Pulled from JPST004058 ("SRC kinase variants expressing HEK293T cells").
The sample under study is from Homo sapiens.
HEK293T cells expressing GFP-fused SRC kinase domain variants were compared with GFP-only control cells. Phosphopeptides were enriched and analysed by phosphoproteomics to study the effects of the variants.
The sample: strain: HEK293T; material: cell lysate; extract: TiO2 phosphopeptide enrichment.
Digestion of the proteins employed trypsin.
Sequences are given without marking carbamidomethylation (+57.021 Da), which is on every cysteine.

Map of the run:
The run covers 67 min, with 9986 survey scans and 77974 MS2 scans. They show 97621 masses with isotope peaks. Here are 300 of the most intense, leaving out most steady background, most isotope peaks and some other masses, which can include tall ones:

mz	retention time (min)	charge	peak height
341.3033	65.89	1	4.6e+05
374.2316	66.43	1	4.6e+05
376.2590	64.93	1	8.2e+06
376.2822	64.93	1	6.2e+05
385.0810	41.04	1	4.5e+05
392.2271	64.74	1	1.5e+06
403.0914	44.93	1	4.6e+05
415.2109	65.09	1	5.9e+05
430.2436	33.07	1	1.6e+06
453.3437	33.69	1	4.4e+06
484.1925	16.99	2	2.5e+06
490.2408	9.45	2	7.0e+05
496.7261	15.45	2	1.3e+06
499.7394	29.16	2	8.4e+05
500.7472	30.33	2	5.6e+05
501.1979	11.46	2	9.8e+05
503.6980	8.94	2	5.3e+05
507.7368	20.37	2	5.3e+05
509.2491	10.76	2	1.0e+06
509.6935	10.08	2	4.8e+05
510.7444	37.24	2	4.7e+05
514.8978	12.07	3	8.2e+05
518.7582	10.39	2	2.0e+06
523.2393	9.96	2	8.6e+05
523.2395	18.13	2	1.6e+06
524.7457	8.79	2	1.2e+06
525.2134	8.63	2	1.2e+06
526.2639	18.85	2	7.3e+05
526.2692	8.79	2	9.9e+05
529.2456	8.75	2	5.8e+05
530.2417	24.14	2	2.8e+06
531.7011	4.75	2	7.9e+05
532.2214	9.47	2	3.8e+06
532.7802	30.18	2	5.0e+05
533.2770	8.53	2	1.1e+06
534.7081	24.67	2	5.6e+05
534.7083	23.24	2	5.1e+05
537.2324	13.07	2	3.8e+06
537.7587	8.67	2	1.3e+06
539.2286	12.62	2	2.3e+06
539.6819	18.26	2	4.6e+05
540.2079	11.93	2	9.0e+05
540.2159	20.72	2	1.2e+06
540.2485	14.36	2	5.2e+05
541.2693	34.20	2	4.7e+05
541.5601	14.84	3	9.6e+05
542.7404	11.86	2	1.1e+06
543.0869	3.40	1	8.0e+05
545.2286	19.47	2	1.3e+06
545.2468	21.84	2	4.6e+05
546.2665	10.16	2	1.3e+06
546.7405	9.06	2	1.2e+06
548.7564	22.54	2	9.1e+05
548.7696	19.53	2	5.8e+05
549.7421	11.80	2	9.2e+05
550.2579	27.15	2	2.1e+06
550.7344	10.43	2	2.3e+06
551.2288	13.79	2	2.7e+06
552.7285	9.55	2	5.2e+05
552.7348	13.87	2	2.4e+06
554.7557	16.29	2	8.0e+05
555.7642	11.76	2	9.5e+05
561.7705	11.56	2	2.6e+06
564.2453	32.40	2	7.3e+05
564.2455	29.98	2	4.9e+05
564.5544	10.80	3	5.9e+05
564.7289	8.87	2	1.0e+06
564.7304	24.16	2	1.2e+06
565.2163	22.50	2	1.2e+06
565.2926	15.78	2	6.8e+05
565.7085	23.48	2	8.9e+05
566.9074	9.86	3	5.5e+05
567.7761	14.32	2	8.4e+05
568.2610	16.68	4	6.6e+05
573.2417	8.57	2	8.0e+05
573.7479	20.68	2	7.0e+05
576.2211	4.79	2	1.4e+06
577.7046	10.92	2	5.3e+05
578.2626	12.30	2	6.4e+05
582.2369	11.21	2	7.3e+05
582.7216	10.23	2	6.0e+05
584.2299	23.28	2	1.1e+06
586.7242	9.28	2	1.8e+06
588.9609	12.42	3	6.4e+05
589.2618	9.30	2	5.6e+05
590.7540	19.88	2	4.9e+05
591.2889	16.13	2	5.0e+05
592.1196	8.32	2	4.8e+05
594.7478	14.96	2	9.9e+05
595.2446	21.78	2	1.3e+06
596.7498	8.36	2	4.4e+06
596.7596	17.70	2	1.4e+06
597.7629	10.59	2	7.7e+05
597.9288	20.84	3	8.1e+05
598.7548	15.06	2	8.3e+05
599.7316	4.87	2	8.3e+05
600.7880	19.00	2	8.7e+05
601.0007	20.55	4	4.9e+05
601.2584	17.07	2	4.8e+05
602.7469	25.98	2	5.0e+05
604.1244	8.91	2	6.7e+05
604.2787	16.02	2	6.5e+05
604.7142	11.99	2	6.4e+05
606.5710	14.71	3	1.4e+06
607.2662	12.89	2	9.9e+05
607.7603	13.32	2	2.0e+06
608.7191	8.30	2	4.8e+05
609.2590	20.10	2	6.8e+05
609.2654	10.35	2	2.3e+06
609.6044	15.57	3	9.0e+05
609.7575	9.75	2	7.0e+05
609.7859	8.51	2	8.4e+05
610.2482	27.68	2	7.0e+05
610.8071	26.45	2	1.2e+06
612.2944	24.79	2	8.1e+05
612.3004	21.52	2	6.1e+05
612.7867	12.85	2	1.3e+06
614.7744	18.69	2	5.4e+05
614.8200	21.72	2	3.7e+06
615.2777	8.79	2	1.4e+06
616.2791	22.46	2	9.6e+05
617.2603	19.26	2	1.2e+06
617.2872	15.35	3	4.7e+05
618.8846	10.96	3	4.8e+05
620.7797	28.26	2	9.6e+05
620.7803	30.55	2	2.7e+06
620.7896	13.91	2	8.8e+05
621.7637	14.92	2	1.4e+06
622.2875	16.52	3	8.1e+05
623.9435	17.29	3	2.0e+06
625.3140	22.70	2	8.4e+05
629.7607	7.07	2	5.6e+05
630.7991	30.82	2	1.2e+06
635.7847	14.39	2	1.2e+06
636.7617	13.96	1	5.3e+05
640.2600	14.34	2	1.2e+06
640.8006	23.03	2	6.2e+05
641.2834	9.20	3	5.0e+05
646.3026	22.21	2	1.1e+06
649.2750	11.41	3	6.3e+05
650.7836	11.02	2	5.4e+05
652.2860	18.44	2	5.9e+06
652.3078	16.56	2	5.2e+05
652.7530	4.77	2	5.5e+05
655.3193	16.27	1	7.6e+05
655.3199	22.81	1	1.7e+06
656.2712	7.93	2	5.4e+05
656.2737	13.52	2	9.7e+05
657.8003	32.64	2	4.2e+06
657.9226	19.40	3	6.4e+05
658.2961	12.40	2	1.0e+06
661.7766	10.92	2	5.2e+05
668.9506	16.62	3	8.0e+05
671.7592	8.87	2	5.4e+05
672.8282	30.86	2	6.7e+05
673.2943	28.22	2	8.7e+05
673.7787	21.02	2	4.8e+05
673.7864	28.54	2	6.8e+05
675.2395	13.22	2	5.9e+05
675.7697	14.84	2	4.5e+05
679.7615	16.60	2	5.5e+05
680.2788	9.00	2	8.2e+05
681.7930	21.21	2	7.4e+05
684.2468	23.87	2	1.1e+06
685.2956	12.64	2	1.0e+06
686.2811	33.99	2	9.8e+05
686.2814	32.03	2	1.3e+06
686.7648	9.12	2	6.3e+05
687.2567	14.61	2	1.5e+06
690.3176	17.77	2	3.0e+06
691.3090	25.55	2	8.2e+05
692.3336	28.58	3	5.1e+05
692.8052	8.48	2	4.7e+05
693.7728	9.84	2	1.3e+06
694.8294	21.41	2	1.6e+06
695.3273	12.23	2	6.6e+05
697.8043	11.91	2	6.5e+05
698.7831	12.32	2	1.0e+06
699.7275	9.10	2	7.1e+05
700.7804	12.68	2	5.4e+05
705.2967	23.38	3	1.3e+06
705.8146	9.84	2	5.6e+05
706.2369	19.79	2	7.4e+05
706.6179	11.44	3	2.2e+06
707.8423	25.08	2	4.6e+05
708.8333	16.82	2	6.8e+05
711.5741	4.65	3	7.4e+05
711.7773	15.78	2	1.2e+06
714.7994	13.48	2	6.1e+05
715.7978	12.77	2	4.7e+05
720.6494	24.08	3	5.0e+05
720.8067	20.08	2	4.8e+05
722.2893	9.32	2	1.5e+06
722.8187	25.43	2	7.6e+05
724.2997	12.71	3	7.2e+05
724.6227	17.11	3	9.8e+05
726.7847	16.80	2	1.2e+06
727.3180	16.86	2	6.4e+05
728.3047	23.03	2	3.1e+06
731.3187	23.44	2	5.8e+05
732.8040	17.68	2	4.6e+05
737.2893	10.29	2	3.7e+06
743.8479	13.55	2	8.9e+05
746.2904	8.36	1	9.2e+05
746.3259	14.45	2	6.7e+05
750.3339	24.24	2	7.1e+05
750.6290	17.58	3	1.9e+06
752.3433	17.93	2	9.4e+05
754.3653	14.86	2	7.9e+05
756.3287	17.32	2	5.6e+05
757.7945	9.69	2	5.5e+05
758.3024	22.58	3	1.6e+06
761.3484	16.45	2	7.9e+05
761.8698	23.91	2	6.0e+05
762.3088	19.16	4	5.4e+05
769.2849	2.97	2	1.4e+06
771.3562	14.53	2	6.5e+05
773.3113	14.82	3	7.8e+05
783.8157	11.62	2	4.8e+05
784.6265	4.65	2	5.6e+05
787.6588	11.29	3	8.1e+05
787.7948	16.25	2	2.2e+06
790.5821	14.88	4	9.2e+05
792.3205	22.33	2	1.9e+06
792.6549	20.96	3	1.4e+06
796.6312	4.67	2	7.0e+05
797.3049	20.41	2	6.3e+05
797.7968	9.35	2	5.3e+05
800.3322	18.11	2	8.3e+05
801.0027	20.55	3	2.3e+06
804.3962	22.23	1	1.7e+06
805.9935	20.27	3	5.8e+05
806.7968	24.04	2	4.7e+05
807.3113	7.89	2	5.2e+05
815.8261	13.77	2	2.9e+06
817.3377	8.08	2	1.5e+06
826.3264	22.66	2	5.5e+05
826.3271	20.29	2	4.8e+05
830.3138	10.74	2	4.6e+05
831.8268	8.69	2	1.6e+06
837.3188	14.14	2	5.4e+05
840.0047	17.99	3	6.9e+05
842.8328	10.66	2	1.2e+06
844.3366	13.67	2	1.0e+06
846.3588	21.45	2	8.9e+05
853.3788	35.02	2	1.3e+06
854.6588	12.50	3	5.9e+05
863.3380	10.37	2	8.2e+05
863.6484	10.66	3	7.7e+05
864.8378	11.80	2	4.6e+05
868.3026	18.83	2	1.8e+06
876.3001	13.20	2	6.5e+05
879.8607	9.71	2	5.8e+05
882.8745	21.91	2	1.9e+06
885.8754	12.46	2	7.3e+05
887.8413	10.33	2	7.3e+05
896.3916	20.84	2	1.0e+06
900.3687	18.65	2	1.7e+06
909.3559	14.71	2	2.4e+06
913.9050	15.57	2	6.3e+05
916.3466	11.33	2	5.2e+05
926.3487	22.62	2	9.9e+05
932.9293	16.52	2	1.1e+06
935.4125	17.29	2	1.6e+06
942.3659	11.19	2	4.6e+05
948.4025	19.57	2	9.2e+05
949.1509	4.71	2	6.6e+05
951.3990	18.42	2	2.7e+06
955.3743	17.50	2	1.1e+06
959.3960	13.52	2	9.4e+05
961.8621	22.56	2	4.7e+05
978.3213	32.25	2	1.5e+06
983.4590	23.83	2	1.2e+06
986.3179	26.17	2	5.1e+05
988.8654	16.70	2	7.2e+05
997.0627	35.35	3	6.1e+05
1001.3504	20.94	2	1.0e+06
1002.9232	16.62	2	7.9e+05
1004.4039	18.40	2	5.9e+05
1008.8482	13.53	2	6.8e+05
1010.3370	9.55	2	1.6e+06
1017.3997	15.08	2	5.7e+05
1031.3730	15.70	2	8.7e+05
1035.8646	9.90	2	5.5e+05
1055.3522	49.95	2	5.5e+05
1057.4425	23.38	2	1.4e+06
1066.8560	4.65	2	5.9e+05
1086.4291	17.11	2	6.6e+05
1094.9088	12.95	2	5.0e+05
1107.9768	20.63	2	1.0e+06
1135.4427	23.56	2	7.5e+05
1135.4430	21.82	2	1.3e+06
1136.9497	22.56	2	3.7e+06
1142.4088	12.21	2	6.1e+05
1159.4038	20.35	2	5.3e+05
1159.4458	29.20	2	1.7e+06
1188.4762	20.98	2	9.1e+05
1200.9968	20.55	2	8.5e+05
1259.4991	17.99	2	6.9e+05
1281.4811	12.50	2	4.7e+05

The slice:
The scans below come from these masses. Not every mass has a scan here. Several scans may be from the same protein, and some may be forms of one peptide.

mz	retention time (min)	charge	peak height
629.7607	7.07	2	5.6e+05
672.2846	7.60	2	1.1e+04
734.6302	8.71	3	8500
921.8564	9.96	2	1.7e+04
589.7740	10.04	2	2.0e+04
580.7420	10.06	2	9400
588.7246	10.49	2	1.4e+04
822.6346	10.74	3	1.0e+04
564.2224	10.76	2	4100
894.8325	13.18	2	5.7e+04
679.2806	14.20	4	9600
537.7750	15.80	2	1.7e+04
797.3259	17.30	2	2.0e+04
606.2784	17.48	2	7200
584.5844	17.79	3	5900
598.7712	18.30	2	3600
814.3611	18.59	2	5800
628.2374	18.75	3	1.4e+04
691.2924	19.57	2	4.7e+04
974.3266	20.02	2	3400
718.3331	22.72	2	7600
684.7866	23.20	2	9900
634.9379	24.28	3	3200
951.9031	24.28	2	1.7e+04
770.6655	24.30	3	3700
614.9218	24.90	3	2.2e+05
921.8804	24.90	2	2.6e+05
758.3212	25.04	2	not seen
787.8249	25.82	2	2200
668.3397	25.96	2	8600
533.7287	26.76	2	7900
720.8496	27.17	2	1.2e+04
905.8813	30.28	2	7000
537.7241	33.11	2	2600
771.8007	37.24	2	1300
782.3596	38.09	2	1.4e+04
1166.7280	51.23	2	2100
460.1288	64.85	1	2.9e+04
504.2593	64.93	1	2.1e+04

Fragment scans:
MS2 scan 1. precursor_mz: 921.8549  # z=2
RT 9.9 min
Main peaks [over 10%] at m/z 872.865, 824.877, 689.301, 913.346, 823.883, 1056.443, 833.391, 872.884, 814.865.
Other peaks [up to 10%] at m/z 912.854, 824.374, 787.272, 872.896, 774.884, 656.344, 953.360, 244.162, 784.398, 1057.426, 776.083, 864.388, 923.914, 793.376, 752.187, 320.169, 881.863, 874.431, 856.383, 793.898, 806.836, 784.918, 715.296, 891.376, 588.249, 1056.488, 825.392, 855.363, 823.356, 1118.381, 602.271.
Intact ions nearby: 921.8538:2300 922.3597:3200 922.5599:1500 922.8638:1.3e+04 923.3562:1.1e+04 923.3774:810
Possible identities: no peptide assigned

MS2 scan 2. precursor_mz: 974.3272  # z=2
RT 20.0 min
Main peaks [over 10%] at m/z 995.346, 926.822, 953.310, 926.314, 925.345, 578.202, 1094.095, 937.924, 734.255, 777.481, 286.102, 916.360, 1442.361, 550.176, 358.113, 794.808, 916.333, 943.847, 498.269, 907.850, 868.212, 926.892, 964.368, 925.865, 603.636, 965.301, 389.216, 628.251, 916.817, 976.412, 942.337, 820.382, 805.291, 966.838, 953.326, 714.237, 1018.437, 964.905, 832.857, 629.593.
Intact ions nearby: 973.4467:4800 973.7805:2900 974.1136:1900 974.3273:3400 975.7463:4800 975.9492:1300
Possible identities:
* M[+15.9949]GGGGAMNMGDPY[+79.9663]GS[+79.9663]GGQK 25%
* MGGGGAM[+15.9949]NMGDPY[+79.9663]GS[+79.9663]GGQK 20%
* MGGGGAMNM[+15.9949]GDPY[+79.9663]GS[+79.9663]GGQK 15%
Peak identities, assuming the first:
m/z 995.346: b11
m/z 953.310: y8
m/z 925.345: precursor-98^2
m/z 578.202: b7
m/z 358.113: b5-18
m/z 794.808: y16-98^2
m/z 389.216: y4
m/z 628.251: b8-64
m/z 805.291: b9-18

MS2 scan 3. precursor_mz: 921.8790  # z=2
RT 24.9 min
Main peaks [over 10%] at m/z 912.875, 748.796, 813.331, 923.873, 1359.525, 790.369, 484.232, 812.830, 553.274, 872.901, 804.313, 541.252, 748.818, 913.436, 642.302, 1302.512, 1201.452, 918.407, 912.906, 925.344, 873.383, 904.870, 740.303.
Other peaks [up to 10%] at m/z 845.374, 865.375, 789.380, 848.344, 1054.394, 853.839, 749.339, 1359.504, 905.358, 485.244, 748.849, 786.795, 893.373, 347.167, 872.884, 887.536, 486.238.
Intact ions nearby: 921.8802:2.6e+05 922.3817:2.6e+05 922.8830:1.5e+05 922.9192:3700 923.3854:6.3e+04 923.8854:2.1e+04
Possible identities:
* FAQHGTFEY[+79.9663]EYSQR 95%
* FAQHGTFEYEY[+79.9663]SQR 5%
Peak identities, assuming the first:
m/z 912.875: precursor-18^2
m/z 748.796: y11^2
m/z 813.331: y12^2 iso1
m/z 1359.525: y10
m/z 484.232: b4
m/z 812.830: y12^2
m/z 553.274: y4
m/z 804.313: y12-17^2
m/z 541.252: b5
m/z 642.302: b6
m/z 1302.512: y9
m/z 1201.452: y8
m/z 918.407: b8
m/z 925.344: y6
m/z 873.383: precursor-98^2 iso1
m/z 789.380: b7
m/z 848.344: y13^2
m/z 1054.394: y7
m/z 347.167: b3
m/z 872.884: precursor-98^2

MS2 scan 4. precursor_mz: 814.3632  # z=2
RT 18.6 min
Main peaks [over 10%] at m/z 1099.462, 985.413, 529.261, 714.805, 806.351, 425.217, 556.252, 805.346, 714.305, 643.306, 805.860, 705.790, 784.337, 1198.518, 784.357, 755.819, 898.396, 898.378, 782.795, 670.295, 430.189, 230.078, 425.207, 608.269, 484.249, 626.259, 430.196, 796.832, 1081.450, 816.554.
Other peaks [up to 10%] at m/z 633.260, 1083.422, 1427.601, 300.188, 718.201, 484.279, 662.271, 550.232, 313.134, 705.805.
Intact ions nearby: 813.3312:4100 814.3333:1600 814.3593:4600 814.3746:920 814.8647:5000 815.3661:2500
Possible identities:
* TVNDVNSNNNMSYR 99%
Peak identities:
m/z 1099.462: y9
m/z 985.413: y8
m/z 529.261: b5
m/z 425.217: y3
m/z 556.252: y4
m/z 805.346: precursor-18^2
m/z 714.305: y12^2
m/z 643.306: b6
m/z 805.860: precursor-17^2
m/z 705.790: y12-17^2
m/z 784.337: y6
m/z 1198.518: y10
m/z 898.378: y7
m/z 670.295: y5
m/z 230.078: ND internal
m/z 430.196: b4
m/z 1081.450: y9-18
m/z 1427.601: y12
m/z 550.232: y9^2

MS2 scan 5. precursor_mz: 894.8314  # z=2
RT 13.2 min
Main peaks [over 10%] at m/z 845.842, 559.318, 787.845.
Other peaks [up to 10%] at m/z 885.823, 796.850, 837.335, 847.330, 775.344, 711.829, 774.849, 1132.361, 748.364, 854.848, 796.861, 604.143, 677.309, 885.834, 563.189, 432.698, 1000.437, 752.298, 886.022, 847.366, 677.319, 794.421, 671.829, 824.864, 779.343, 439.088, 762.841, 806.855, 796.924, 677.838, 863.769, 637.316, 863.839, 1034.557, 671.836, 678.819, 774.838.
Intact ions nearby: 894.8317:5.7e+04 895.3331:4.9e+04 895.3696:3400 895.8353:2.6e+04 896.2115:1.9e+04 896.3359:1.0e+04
Possible identities:
* S[+79.9663]TS[+79.9663]PAGQHHS[+79.9663]PISSR 40%
* ST[+79.9663]S[+79.9663]PAGQHHS[+79.9663]PISSR 25%
* S[+79.9663]T[+79.9663]SPAGQHHS[+79.9663]PISSR 20%
Peak identities, assuming the first:
m/z 845.842: precursor-98^2
m/z 559.318: y5
m/z 885.823: precursor-18^2
m/z 711.829: y13-98^2
m/z 1132.361: b10-98
m/z 604.143: b5
m/z 677.309: y12^2
m/z 563.189: b6-98
m/z 1000.437: y8
m/z 752.298: y13-17^2

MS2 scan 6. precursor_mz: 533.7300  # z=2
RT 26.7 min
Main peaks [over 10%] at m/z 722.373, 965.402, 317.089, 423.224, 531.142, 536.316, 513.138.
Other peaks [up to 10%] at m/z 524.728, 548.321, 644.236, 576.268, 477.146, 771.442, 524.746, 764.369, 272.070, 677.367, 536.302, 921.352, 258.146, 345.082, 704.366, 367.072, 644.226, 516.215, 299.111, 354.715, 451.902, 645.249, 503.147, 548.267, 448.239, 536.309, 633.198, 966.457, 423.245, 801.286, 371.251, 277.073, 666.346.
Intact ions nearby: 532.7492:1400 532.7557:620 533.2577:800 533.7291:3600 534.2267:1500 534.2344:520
Possible identities:
* TY[+79.9663]GEIFEK 99%
Peak identities:
m/z 722.373: y6
m/z 965.402: y7
m/z 317.089: a2
m/z 423.224: y3
m/z 531.142: b4
m/z 513.138: b4-18
m/z 524.728: precursor-18^2
m/z 644.236: b5
m/z 258.146: y2-18
m/z 345.082: b2
m/z 704.366: y6-18
m/z 536.309: y4

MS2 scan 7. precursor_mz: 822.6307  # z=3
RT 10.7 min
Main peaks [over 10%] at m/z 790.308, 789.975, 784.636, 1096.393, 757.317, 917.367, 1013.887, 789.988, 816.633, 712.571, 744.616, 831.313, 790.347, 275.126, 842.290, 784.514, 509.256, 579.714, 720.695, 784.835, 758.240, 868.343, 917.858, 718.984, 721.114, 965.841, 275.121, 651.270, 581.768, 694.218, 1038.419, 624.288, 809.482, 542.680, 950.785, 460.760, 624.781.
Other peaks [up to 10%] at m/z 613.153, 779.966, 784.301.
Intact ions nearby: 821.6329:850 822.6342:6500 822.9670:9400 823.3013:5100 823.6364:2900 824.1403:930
Possible identities: unknown

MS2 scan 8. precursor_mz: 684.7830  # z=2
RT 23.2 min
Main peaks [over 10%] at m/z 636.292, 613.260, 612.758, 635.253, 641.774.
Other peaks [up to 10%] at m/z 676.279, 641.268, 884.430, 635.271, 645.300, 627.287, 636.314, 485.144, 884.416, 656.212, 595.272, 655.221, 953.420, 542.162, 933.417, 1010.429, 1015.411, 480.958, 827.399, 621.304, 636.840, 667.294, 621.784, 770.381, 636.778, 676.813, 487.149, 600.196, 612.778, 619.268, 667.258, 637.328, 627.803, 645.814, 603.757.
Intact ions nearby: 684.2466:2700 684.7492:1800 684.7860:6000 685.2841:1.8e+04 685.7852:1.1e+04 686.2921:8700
Possible identities: no peptide assigned

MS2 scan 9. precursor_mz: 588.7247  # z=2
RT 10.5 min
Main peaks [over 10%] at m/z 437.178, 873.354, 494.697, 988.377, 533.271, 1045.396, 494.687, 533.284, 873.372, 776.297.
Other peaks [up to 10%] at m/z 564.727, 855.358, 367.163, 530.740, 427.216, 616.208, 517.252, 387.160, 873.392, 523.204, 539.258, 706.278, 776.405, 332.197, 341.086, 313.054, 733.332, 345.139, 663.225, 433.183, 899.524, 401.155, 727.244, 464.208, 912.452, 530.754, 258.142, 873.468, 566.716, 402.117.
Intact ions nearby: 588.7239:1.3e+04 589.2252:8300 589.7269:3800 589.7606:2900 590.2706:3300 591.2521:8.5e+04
Possible identities:
* MGDPY[+79.9663]GSGGQK 99%
Peak identities:
m/z 437.178: y8^2
m/z 873.354: y8
m/z 494.697: y9^2
m/z 988.377: y9
m/z 533.271: y6
m/z 1045.396: y10
m/z 776.297: y7
m/z 523.204: y10^2
m/z 332.197: y3
m/z 401.155: b4
m/z 258.142: y2-17

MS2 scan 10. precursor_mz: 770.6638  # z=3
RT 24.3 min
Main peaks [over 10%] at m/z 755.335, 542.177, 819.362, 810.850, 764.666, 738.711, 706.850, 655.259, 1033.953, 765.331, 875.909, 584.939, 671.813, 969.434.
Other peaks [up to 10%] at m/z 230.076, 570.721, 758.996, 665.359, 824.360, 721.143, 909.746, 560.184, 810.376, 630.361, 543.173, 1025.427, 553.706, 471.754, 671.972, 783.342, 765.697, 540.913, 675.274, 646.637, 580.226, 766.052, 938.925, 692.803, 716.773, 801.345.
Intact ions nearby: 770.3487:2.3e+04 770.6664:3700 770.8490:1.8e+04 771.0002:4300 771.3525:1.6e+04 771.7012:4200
Possible identities:
* EDEGEIQPENKEDS[+79.9663]IENVR 60%
Peak identities:
m/z 755.335: y12^2
m/z 542.177: b5-18
m/z 819.362: y13^2
m/z 810.850: y13-17^2
m/z 764.666: precursor-18^3
m/z 655.259: b6-18
m/z 875.909: y14^2
m/z 560.184: b5
m/z 630.361: y5

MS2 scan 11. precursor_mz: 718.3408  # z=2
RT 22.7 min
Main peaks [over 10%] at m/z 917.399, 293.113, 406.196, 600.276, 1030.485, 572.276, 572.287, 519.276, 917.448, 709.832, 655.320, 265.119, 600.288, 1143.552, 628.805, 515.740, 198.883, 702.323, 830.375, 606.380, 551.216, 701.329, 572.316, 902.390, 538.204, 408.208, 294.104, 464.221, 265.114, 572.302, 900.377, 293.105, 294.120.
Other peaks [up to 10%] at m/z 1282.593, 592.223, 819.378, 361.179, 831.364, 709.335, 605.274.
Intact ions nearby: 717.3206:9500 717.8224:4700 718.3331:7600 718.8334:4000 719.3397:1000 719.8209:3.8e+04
Possible identities:
* YELISETGGSHDK 99%
Peak identities:
m/z 917.399: y9
m/z 293.113: b2
m/z 406.196: b3
m/z 600.276: y6
m/z 1030.485: y10
m/z 572.287: y11^2
m/z 519.276: b4
m/z 709.832: precursor-17^2
m/z 265.119: a2
m/z 1143.552: y11
m/z 515.740: y10^2
m/z 830.375: y8
m/z 701.329: y7
m/z 900.377: y9-17
m/z 709.335: precursor-18^2

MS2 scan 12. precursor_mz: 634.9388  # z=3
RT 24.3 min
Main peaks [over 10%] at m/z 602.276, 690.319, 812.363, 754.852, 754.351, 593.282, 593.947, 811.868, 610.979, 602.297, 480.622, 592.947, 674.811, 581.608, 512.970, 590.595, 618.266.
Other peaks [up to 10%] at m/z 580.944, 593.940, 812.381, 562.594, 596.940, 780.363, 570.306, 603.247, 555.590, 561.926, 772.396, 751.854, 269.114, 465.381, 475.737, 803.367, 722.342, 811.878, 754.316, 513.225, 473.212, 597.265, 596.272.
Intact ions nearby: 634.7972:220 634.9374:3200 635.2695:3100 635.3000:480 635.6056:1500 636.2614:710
Possible identities:
* S[+79.9663]LDGASVNENHEIYM[+15.9949]K 90%
Peak identities:
m/z 602.276: precursor-98^3
m/z 690.319: y11^2
m/z 754.852: y13^2 iso1
m/z 754.351: y13^2
m/z 811.868: y14^2
m/z 674.811: b13-98^2
m/z 618.266: b12-98^2
m/z 570.306: y4
m/z 513.225: b6-98
m/z 597.265: y9^2

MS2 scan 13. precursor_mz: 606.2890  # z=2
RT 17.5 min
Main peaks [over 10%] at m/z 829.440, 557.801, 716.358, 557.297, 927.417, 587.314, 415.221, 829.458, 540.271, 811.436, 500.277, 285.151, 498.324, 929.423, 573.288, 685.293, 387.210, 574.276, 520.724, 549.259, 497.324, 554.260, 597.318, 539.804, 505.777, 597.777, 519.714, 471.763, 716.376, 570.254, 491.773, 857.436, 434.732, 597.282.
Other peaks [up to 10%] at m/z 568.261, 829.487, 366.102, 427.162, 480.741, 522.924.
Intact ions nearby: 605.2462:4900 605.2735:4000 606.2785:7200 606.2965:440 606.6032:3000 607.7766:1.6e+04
Possible identities:
* NGILEDS[+79.9663]QKK 99%
Peak identities:
m/z 829.440: y7-98
m/z 557.801: precursor-98^2 iso1
m/z 716.358: y6-98
m/z 557.297: precursor-98^2
m/z 927.417: y7
m/z 587.314: y5-98
m/z 415.221: y7-98^2
m/z 540.271: y9-18^2
m/z 500.277: y9-98^2
m/z 285.151: b3
m/z 685.293: y5
m/z 549.259: y9^2
m/z 597.777: precursor-17^2
m/z 471.763: y8-98^2
m/z 570.254: y4
m/z 597.282: precursor-18^2

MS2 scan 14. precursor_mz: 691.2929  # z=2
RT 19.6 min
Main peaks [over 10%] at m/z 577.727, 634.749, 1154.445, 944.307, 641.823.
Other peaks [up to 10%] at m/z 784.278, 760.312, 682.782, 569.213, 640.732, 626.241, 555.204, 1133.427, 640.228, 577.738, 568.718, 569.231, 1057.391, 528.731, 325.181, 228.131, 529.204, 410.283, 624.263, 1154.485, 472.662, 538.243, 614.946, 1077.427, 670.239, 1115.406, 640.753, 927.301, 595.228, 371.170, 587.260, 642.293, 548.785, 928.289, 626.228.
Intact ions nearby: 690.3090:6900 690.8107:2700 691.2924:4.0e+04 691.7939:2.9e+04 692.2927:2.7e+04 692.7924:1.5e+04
Possible identities:
* INPICNDHY[+79.9663]R 99%
Peak identities:
m/z 577.727: y8^2
m/z 634.749: y9^2
m/z 1154.445: y8
m/z 944.307: y6
m/z 784.278: y5
m/z 682.782: precursor-17^2
m/z 569.213: y8-17^2
m/z 555.204: y3
m/z 568.718: y8-18^2
m/z 1057.391: y7
m/z 325.181: b3
m/z 228.131: b2
m/z 529.204: y7^2
m/z 472.662: y6^2
m/z 670.239: y4
m/z 595.228: b9-18^2
m/z 642.293: precursor-98^2
m/z 626.228: y9-17^2

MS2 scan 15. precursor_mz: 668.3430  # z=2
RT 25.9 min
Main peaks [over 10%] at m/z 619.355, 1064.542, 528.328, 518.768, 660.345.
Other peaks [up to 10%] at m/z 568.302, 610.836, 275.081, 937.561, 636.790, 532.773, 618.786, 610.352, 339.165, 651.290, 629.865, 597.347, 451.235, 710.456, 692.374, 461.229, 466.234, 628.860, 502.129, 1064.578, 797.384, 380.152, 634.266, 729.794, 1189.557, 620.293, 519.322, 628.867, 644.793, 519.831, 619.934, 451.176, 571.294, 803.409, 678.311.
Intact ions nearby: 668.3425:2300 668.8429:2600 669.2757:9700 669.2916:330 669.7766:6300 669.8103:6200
Possible identities:
* SNVGGLLS[+79.9663]PQRK 90%
Peak identities:
m/z 619.355: precursor-98^2
m/z 528.328: y4
m/z 937.561: y9-98
m/z 597.347: y5-98
m/z 1189.557: b11

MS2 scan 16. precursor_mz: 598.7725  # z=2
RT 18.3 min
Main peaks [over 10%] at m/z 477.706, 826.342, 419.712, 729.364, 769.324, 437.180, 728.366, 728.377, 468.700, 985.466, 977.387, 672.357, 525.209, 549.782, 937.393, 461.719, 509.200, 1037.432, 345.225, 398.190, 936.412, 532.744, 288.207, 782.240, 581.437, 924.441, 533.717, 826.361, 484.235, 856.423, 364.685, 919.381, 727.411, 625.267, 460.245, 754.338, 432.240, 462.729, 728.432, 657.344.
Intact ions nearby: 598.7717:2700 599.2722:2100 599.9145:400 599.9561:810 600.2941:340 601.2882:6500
Possible identities:
* LEQGGT[+79.9663]ADGLR 99%
Peak identities:
m/z 477.706: y9^2
m/z 826.342: y8
m/z 769.324: y7
m/z 728.366: y8-98
m/z 468.700: y9-18^2
m/z 985.466: y10-98
m/z 549.782: precursor-98^2
m/z 937.393: y9-17
m/z 345.225: y3
m/z 936.412: y9-18
m/z 288.207: y2
m/z 924.441: b10-98
m/z 533.717: y10-17^2
m/z 856.423: y9-98
m/z 364.685: y8-98^2
m/z 460.245: y4
m/z 754.338: b8-98

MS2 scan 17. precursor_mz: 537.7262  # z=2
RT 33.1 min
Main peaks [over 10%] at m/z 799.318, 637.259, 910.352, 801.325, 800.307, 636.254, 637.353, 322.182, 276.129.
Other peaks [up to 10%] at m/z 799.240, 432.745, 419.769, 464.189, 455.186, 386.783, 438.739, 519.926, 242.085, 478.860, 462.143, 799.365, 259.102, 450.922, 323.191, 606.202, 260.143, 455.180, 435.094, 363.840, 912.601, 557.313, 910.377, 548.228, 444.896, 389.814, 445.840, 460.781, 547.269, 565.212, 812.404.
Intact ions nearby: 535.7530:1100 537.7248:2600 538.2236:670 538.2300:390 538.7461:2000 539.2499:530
Possible identities:
* FQYAY[+79.9663]FR 99%
Peak identities:
m/z 799.318: y5
m/z 910.352: y6-17
m/z 636.254: y4
m/z 322.182: y2
m/z 276.129: b2
m/z 464.189: y6^2
m/z 462.143: AY[+79.9663]F internal
m/z 259.102: b2-17
m/z 565.212: y3

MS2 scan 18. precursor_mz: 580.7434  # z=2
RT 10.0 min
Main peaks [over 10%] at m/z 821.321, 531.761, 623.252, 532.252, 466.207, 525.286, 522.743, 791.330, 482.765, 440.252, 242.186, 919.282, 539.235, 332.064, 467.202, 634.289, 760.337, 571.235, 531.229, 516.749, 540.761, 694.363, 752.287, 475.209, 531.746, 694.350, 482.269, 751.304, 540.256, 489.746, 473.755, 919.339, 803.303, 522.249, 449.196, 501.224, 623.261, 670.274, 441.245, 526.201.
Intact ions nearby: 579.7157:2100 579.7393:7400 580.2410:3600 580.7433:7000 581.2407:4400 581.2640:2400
Possible identities:
* IKS[+79.9663]EPSS[+79.9663]PR 85%
* IKS[+79.9663]EPS[+79.9663]SPR 15%
Peak identities, assuming the first:
m/z 821.321: y7-98
m/z 623.252: y5
m/z 525.286: y5-98
m/z 791.330: b7-98
m/z 440.252: b4-98
m/z 242.186: b2
m/z 919.282: y7
m/z 752.287: y6
m/z 475.209: y8-98^2
m/z 531.746: precursor-98^2
m/z 526.201: y4

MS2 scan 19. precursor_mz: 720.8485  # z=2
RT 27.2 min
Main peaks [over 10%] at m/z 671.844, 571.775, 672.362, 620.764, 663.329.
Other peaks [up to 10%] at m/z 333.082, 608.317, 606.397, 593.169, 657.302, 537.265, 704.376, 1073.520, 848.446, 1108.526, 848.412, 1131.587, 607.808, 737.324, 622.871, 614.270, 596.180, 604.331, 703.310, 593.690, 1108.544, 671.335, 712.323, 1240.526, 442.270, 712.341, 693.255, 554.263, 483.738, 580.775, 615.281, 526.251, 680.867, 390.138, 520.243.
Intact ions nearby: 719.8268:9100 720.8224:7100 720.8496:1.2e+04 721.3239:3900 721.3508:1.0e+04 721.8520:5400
Possible identities:
* KT[+79.9663]PLALAGS[+79.9663]PTPK 90%
Peak identities:
m/z 606.397: b6-98
m/z 704.376: b6
m/z 1131.587: y11
m/z 607.808: y12-98^2
m/z 737.324: y7
m/z 442.270: y4
m/z 712.341: precursor-17^2
m/z 390.138: b3-17

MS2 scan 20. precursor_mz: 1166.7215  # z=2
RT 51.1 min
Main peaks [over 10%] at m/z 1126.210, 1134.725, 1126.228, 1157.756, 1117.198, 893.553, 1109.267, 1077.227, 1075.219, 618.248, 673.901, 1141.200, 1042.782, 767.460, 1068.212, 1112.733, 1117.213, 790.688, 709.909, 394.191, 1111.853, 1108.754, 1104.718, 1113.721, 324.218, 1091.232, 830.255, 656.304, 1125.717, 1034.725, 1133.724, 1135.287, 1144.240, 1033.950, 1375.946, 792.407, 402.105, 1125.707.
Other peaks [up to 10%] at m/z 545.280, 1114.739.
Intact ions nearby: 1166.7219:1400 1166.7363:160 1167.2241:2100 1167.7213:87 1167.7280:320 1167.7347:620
Possible identities: unknown

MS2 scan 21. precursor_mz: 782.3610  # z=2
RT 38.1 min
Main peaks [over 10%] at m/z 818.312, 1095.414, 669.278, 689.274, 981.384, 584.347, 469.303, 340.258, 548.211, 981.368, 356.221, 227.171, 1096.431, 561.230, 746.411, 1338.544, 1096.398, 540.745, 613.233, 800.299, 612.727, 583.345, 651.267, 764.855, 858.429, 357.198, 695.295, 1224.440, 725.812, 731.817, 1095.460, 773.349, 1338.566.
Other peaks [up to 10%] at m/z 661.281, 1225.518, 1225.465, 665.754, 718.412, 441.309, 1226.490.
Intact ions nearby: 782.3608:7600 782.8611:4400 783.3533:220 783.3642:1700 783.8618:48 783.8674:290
Possible identities:
* LLLENYEEY[+79.9663]AAR 99%
Peak identities:
m/z 818.312: y6
m/z 1095.414: y8
m/z 669.278: y10^2
m/z 689.274: y5
m/z 469.303: b4
m/z 340.258: b3
m/z 548.211: y8^2
m/z 981.368: y7
m/z 227.171: b2
m/z 746.411: b6
m/z 613.233: y9^2 iso1
m/z 800.299: y6-18
m/z 612.727: y9^2
m/z 583.345: b5
m/z 858.429: b7-17
m/z 1224.440: y9
m/z 725.812: y11^2
m/z 773.349: precursor-18^2
m/z 718.412: a6
m/z 441.309: a4

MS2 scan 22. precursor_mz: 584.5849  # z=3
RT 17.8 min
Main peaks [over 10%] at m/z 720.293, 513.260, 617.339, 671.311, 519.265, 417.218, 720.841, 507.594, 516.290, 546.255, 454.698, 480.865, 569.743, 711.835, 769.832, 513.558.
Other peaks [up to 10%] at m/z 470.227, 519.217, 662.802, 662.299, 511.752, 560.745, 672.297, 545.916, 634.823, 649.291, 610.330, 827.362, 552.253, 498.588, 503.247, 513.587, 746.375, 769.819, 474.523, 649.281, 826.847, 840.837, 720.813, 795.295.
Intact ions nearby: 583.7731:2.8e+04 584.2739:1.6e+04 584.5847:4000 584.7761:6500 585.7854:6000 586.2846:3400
Possible identities:
* TRLS[+79.9663]TAS[+79.9663]EETVQNR 35%
* T[+79.9663]RLSTAS[+79.9663]EETVQNR 20%
* TRLST[+79.9663]AS[+79.9663]EETVQNR 15%
* T[+79.9663]RLS[+79.9663]TASEETVQNR 10%
Peak identities, assuming the first:
m/z 617.339: y5
m/z 417.218: y3
m/z 516.290: y4
m/z 454.698: b8-98^2
m/z 569.743: b10-98^2
m/z 519.217: b9-98^2
m/z 746.375: y6

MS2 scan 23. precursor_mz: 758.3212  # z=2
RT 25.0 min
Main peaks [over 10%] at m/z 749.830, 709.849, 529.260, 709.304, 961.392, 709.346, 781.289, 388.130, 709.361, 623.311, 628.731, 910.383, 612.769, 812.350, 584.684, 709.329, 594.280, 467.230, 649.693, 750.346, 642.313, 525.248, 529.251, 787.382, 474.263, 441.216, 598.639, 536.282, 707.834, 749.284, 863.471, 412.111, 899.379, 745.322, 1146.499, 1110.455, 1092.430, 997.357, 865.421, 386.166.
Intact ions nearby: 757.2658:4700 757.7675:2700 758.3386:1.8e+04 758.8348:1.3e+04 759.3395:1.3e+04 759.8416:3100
Against scan 11, the neutral mass is about 79.96 Da heavier. Moved by the same mass: scan 11's y7 to 781.289, y9 to 997.357, y10 to 1110.455.
Possible identities:
* YELISETGGS[+79.9663]HDK 75%
* YELISET[+79.9663]GGSHDK 15%
Peak identities, assuming the first:
m/z 781.289: y7
m/z 812.350: y8-98
m/z 709.329: precursor-98^2
m/z 525.248: y5-98
m/z 899.379: y9-98
m/z 1110.455: y10
m/z 1092.430: y10-18
m/z 997.357: y9

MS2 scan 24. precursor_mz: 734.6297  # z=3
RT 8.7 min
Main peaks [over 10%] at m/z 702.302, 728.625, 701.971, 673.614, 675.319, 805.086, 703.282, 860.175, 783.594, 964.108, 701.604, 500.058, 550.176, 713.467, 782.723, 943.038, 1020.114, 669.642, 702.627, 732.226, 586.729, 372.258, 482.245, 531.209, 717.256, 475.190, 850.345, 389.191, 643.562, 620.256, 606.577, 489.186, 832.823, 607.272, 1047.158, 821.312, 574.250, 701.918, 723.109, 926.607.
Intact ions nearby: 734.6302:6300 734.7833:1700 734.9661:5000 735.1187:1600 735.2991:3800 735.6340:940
Possible identities:
* LRS[+79.9663]PSNDSAHRSGDDQS[+79.9663]GR 40%
* LRSPS[+79.9663]NDSAHRSGDDQS[+79.9663]GR 10%
* LRS[+79.9663]PSNDSAHRS[+79.9663]GDDQSGR 5%
Peak identities, assuming the first:
m/z 728.625: precursor-18^3
m/z 701.971: precursor-98^3
m/z 850.345: b7

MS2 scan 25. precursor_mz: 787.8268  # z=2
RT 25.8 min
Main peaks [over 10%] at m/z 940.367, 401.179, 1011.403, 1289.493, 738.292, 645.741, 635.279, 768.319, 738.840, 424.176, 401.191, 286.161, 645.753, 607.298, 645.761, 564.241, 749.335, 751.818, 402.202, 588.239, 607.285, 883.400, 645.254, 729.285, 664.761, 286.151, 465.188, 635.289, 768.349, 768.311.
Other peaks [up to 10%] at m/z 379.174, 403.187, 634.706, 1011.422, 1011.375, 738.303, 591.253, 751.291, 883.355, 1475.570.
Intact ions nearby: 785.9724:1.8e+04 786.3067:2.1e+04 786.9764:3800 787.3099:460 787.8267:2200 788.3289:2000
Possible identities:
* VWDYAGDNY[+79.9663]VHR 99%
Peak identities:
m/z 940.367: y7
m/z 401.179: b3
m/z 1011.403: y8
m/z 1289.493: y10
m/z 738.292: y11^2
m/z 635.279: b5
m/z 768.319: y5
m/z 738.840: precursor-98^2
m/z 645.753: y10^2 iso1
m/z 645.761: y10^2 iso1
m/z 564.241: b4
m/z 607.285: a5
m/z 645.254: y10^2
m/z 729.285: y11-18^2
m/z 286.151: b2
m/z 751.291: y5-17
m/z 883.355: y6
m/z 1475.570: y11

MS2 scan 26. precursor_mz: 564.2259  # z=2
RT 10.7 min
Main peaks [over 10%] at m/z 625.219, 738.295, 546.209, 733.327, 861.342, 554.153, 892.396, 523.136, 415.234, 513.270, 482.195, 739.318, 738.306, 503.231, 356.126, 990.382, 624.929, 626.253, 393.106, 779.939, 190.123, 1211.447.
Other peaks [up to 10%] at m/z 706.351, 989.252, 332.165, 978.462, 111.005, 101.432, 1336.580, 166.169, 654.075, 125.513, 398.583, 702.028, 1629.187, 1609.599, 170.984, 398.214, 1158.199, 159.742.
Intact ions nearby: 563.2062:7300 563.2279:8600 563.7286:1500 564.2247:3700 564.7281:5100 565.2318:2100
Possible identities:
* HENEDIY[+79.9663]K 98%
Peak identities:
m/z 625.219: b5
m/z 861.342: y6
m/z 738.306: b6
m/z 503.231: y3
m/z 990.382: y7

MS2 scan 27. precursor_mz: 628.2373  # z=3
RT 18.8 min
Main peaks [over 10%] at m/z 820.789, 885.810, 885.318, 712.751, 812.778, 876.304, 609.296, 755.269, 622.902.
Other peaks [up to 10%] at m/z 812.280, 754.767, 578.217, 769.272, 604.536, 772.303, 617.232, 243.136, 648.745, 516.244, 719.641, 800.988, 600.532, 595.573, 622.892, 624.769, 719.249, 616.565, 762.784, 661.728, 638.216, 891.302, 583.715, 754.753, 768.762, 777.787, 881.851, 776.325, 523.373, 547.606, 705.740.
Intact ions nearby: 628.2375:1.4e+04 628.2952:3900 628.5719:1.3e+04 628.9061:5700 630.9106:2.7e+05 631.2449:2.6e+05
Possible identities:
* LESEMEDAY[+79.9663]HEHQAN 55%
Peak identities:
m/z 820.789: y13^2
m/z 885.318: y14^2
m/z 712.751: y11^2
m/z 812.778: y13-17^2 iso1
m/z 876.304: y14-18^2
m/z 812.280: y13-17^2
m/z 243.136: b2
m/z 595.573: precursor-98^3
m/z 638.216: y10-18^2
m/z 768.762: y12-17^2

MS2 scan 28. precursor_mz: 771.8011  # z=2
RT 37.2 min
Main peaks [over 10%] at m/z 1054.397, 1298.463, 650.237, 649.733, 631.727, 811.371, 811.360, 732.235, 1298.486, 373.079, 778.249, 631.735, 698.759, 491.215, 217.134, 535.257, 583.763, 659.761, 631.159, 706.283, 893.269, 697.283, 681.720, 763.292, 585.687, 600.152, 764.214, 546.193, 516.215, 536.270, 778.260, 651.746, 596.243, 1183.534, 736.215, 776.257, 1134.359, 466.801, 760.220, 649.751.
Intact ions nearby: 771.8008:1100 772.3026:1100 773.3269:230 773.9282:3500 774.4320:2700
Possible identities:
* MLDEY[+79.9663]FEEQMK 99%
Peak identities:
m/z 1054.397: y7
m/z 1298.463: y9
m/z 650.237: y9^2 iso1
m/z 649.733: y9^2
m/z 811.371: y6
m/z 732.235: b5
m/z 217.134: a2
m/z 535.257: y4
m/z 706.283: y10^2
m/z 697.283: y10-18^2
m/z 763.292: precursor-17^2

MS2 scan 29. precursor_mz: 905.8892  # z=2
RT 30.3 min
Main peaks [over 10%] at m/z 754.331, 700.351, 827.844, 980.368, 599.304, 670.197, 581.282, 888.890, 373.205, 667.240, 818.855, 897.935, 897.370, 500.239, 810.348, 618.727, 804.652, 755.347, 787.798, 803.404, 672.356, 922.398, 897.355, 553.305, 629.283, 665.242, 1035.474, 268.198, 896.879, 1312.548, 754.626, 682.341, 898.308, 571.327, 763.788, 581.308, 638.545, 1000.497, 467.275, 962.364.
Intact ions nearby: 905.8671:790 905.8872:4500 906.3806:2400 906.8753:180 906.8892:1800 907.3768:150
Possible identities:
* SSEPVVTMSVEY[+79.9663]QM[+15.9949]K 98%
Peak identities:
m/z 754.331: y12^2
m/z 700.351: b7
m/z 980.368: y7
m/z 599.304: b6
m/z 818.855: y13^2
m/z 897.370: precursor-17^2
m/z 500.239: b5
m/z 810.348: y13-17^2
m/z 672.356: a7
m/z 665.242: y4
m/z 896.879: precursor-18^2
m/z 682.341: b7-18
m/z 962.364: y7-18

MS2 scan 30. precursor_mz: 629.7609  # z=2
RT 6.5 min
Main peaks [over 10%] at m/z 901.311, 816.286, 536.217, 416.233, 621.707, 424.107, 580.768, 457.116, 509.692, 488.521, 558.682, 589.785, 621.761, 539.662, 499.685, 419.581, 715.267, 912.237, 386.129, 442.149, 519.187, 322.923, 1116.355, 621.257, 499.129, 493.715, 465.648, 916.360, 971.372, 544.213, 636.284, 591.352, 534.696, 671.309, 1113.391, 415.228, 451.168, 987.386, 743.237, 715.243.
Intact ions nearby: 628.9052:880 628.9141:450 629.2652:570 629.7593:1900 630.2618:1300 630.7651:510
Possible identities:
* GREEY[+79.9663]EGPNK 99%
Peak identities:
m/z 901.311: b7
m/z 580.768: precursor-98^2
m/z 621.761: precursor-17^2 iso1
m/z 499.685: b8^2
m/z 442.149: b7-18^2
m/z 621.257: precursor-17^2
m/z 916.360: y7
m/z 415.228: y4
m/z 715.243: b5

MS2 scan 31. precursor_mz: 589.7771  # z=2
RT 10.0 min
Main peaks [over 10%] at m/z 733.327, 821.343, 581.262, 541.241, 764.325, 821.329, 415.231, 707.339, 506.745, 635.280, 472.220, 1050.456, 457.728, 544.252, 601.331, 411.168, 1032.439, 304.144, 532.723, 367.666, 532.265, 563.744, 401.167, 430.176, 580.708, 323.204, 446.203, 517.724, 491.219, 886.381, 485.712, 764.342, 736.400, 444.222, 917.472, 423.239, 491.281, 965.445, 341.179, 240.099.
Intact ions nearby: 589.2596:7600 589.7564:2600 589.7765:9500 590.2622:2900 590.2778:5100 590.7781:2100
Against scan 30, this peptide measures about 79.97 Da lighter. The peaks in common include scan 30's y4. Shifted by that mass: that scan's b5 to 635.280, b7 to 821.343.
Possible identities:
* GREEYEGPNK 99%
Peak identities:
m/z 821.343: b7
m/z 581.262: precursor-17^2
m/z 764.325: b6
m/z 415.231: y4
m/z 707.339: y6
m/z 635.280: b5
m/z 472.220: b4
m/z 1032.439: b9
m/z 444.222: a4
m/z 341.179: y3-17

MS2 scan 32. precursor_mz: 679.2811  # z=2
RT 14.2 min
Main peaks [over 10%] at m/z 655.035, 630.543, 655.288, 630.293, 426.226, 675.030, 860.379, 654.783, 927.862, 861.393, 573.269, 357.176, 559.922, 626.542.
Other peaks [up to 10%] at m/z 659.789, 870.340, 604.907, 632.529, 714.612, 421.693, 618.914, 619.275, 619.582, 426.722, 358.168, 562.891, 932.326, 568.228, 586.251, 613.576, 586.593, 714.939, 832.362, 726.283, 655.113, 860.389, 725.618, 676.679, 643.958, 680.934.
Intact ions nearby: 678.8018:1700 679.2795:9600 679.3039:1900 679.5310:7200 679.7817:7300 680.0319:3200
Possible identities: none found

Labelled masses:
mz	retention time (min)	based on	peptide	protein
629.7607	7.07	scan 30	GREEY[+79.9663]EGPNK	SFPQ
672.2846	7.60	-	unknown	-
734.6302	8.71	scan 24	LRS[+79.9663]PSNDSAHRSGDDQS[+79.9663]GR (only a guess)	ZC3H13, if the peptide is right
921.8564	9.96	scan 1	unknown	-
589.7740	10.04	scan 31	GREEYEGPNK	SFPQ
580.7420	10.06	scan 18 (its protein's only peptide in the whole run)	IKS[+79.9663]EPSS[+79.9663]PR (site uncertain)	ZFPM2 (rests on one peptide)
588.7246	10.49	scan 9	MGDPY[+79.9663]GSGGQK	SFPQ
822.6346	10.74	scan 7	unknown	-
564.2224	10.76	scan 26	HENEDIY[+79.9663]K	KPNA4 (or a close relative)
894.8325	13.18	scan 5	S[+79.9663]TS[+79.9663]PAGQHHS[+79.9663]PISSR (site uncertain)	ZC3H13
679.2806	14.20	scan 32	unknown	-
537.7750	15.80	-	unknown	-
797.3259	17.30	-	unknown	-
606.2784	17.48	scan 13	NGILEDS[+79.9663]QKK	ZC3H13
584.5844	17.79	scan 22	TRLS[+79.9663]TAS[+79.9663]EETVQNR (only a guess)	WDR62, if the peptide is right
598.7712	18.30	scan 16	LEQGGT[+79.9663]ADGLR	SART1
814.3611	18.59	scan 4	TVNDVNSNNNMSYR	ATF7IP
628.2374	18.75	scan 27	LESEMEDAY[+79.9663]HEHQAN (uncertain)	SFPQ, if the peptide is right
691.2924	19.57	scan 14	INPICNDHY[+79.9663]R	PBK
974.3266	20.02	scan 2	M[+15.9949]GGGGAMNMGDPY[+79.9663]GS[+79.9663]GGQK (only a guess)	SFPQ, if the peptide is right
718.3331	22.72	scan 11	YELISETGGSHDK	ILF3 (or a close relative)
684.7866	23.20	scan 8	unknown	-
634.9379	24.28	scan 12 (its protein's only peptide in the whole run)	S[+79.9663]LDGASVNENHEIYM[+15.9949]K	EPB41L3 (or a close relative) (rests on one peptide)
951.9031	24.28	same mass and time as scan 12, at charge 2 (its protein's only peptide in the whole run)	S[+79.9663]LDGASVNENHEIYM[+15.9949]K	EPB41L3 (or a close relative) (rests on one peptide)
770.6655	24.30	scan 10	EDEGEIQPENKEDS[+79.9663]IENVR (uncertain)	SHTN1, if the peptide is right
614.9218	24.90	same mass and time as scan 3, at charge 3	FAQHGTFEY[+79.9663]EYSQR (site uncertain)	SFPQ
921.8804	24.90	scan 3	FAQHGTFEY[+79.9663]EYSQR (site uncertain)	SFPQ
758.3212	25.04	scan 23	YELISETGGS[+79.9663]HDK (site uncertain)	ILF3 (or a close relative)
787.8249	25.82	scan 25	VWDYAGDNY[+79.9663]VHR	BRAP
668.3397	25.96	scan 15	SNVGGLLS[+79.9663]PQRK	EYA3
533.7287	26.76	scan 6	TY[+79.9663]GEIFEK	NDUFC2
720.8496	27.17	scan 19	KT[+79.9663]PLALAGS[+79.9663]PTPK	WIZ
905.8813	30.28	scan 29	SSEPVVTMSVEY[+79.9663]QM[+15.9949]K	SON
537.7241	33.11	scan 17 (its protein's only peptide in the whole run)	FQYAY[+79.9663]FR	MTERF4 (rests on one peptide)
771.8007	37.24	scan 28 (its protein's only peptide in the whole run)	MLDEY[+79.9663]FEEQMK	DDX27 (rests on one peptide)
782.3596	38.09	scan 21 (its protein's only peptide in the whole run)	LLLENYEEY[+79.9663]AAR	UBE2S (rests on one peptide)
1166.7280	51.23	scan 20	unknown	-
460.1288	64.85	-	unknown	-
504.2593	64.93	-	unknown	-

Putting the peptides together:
- Scans 3, 9, 30 and 31: 3 peptides of Splicing factor, proline- and glutamine-rich (SFPQ, P23246). These scans cover residues 480-493, 620-630 and 694-703 of its 707 residues. Scans 2 and 27 may belong here too.
- Scans 5 and 13: 2 peptides of Zinc finger CCCH domain-containing protein 13 (ZC3H13, Q5T200). These scans cover residues 316-330 and 1050-1059 of its 1668 residues. Scan 24 may belong here too.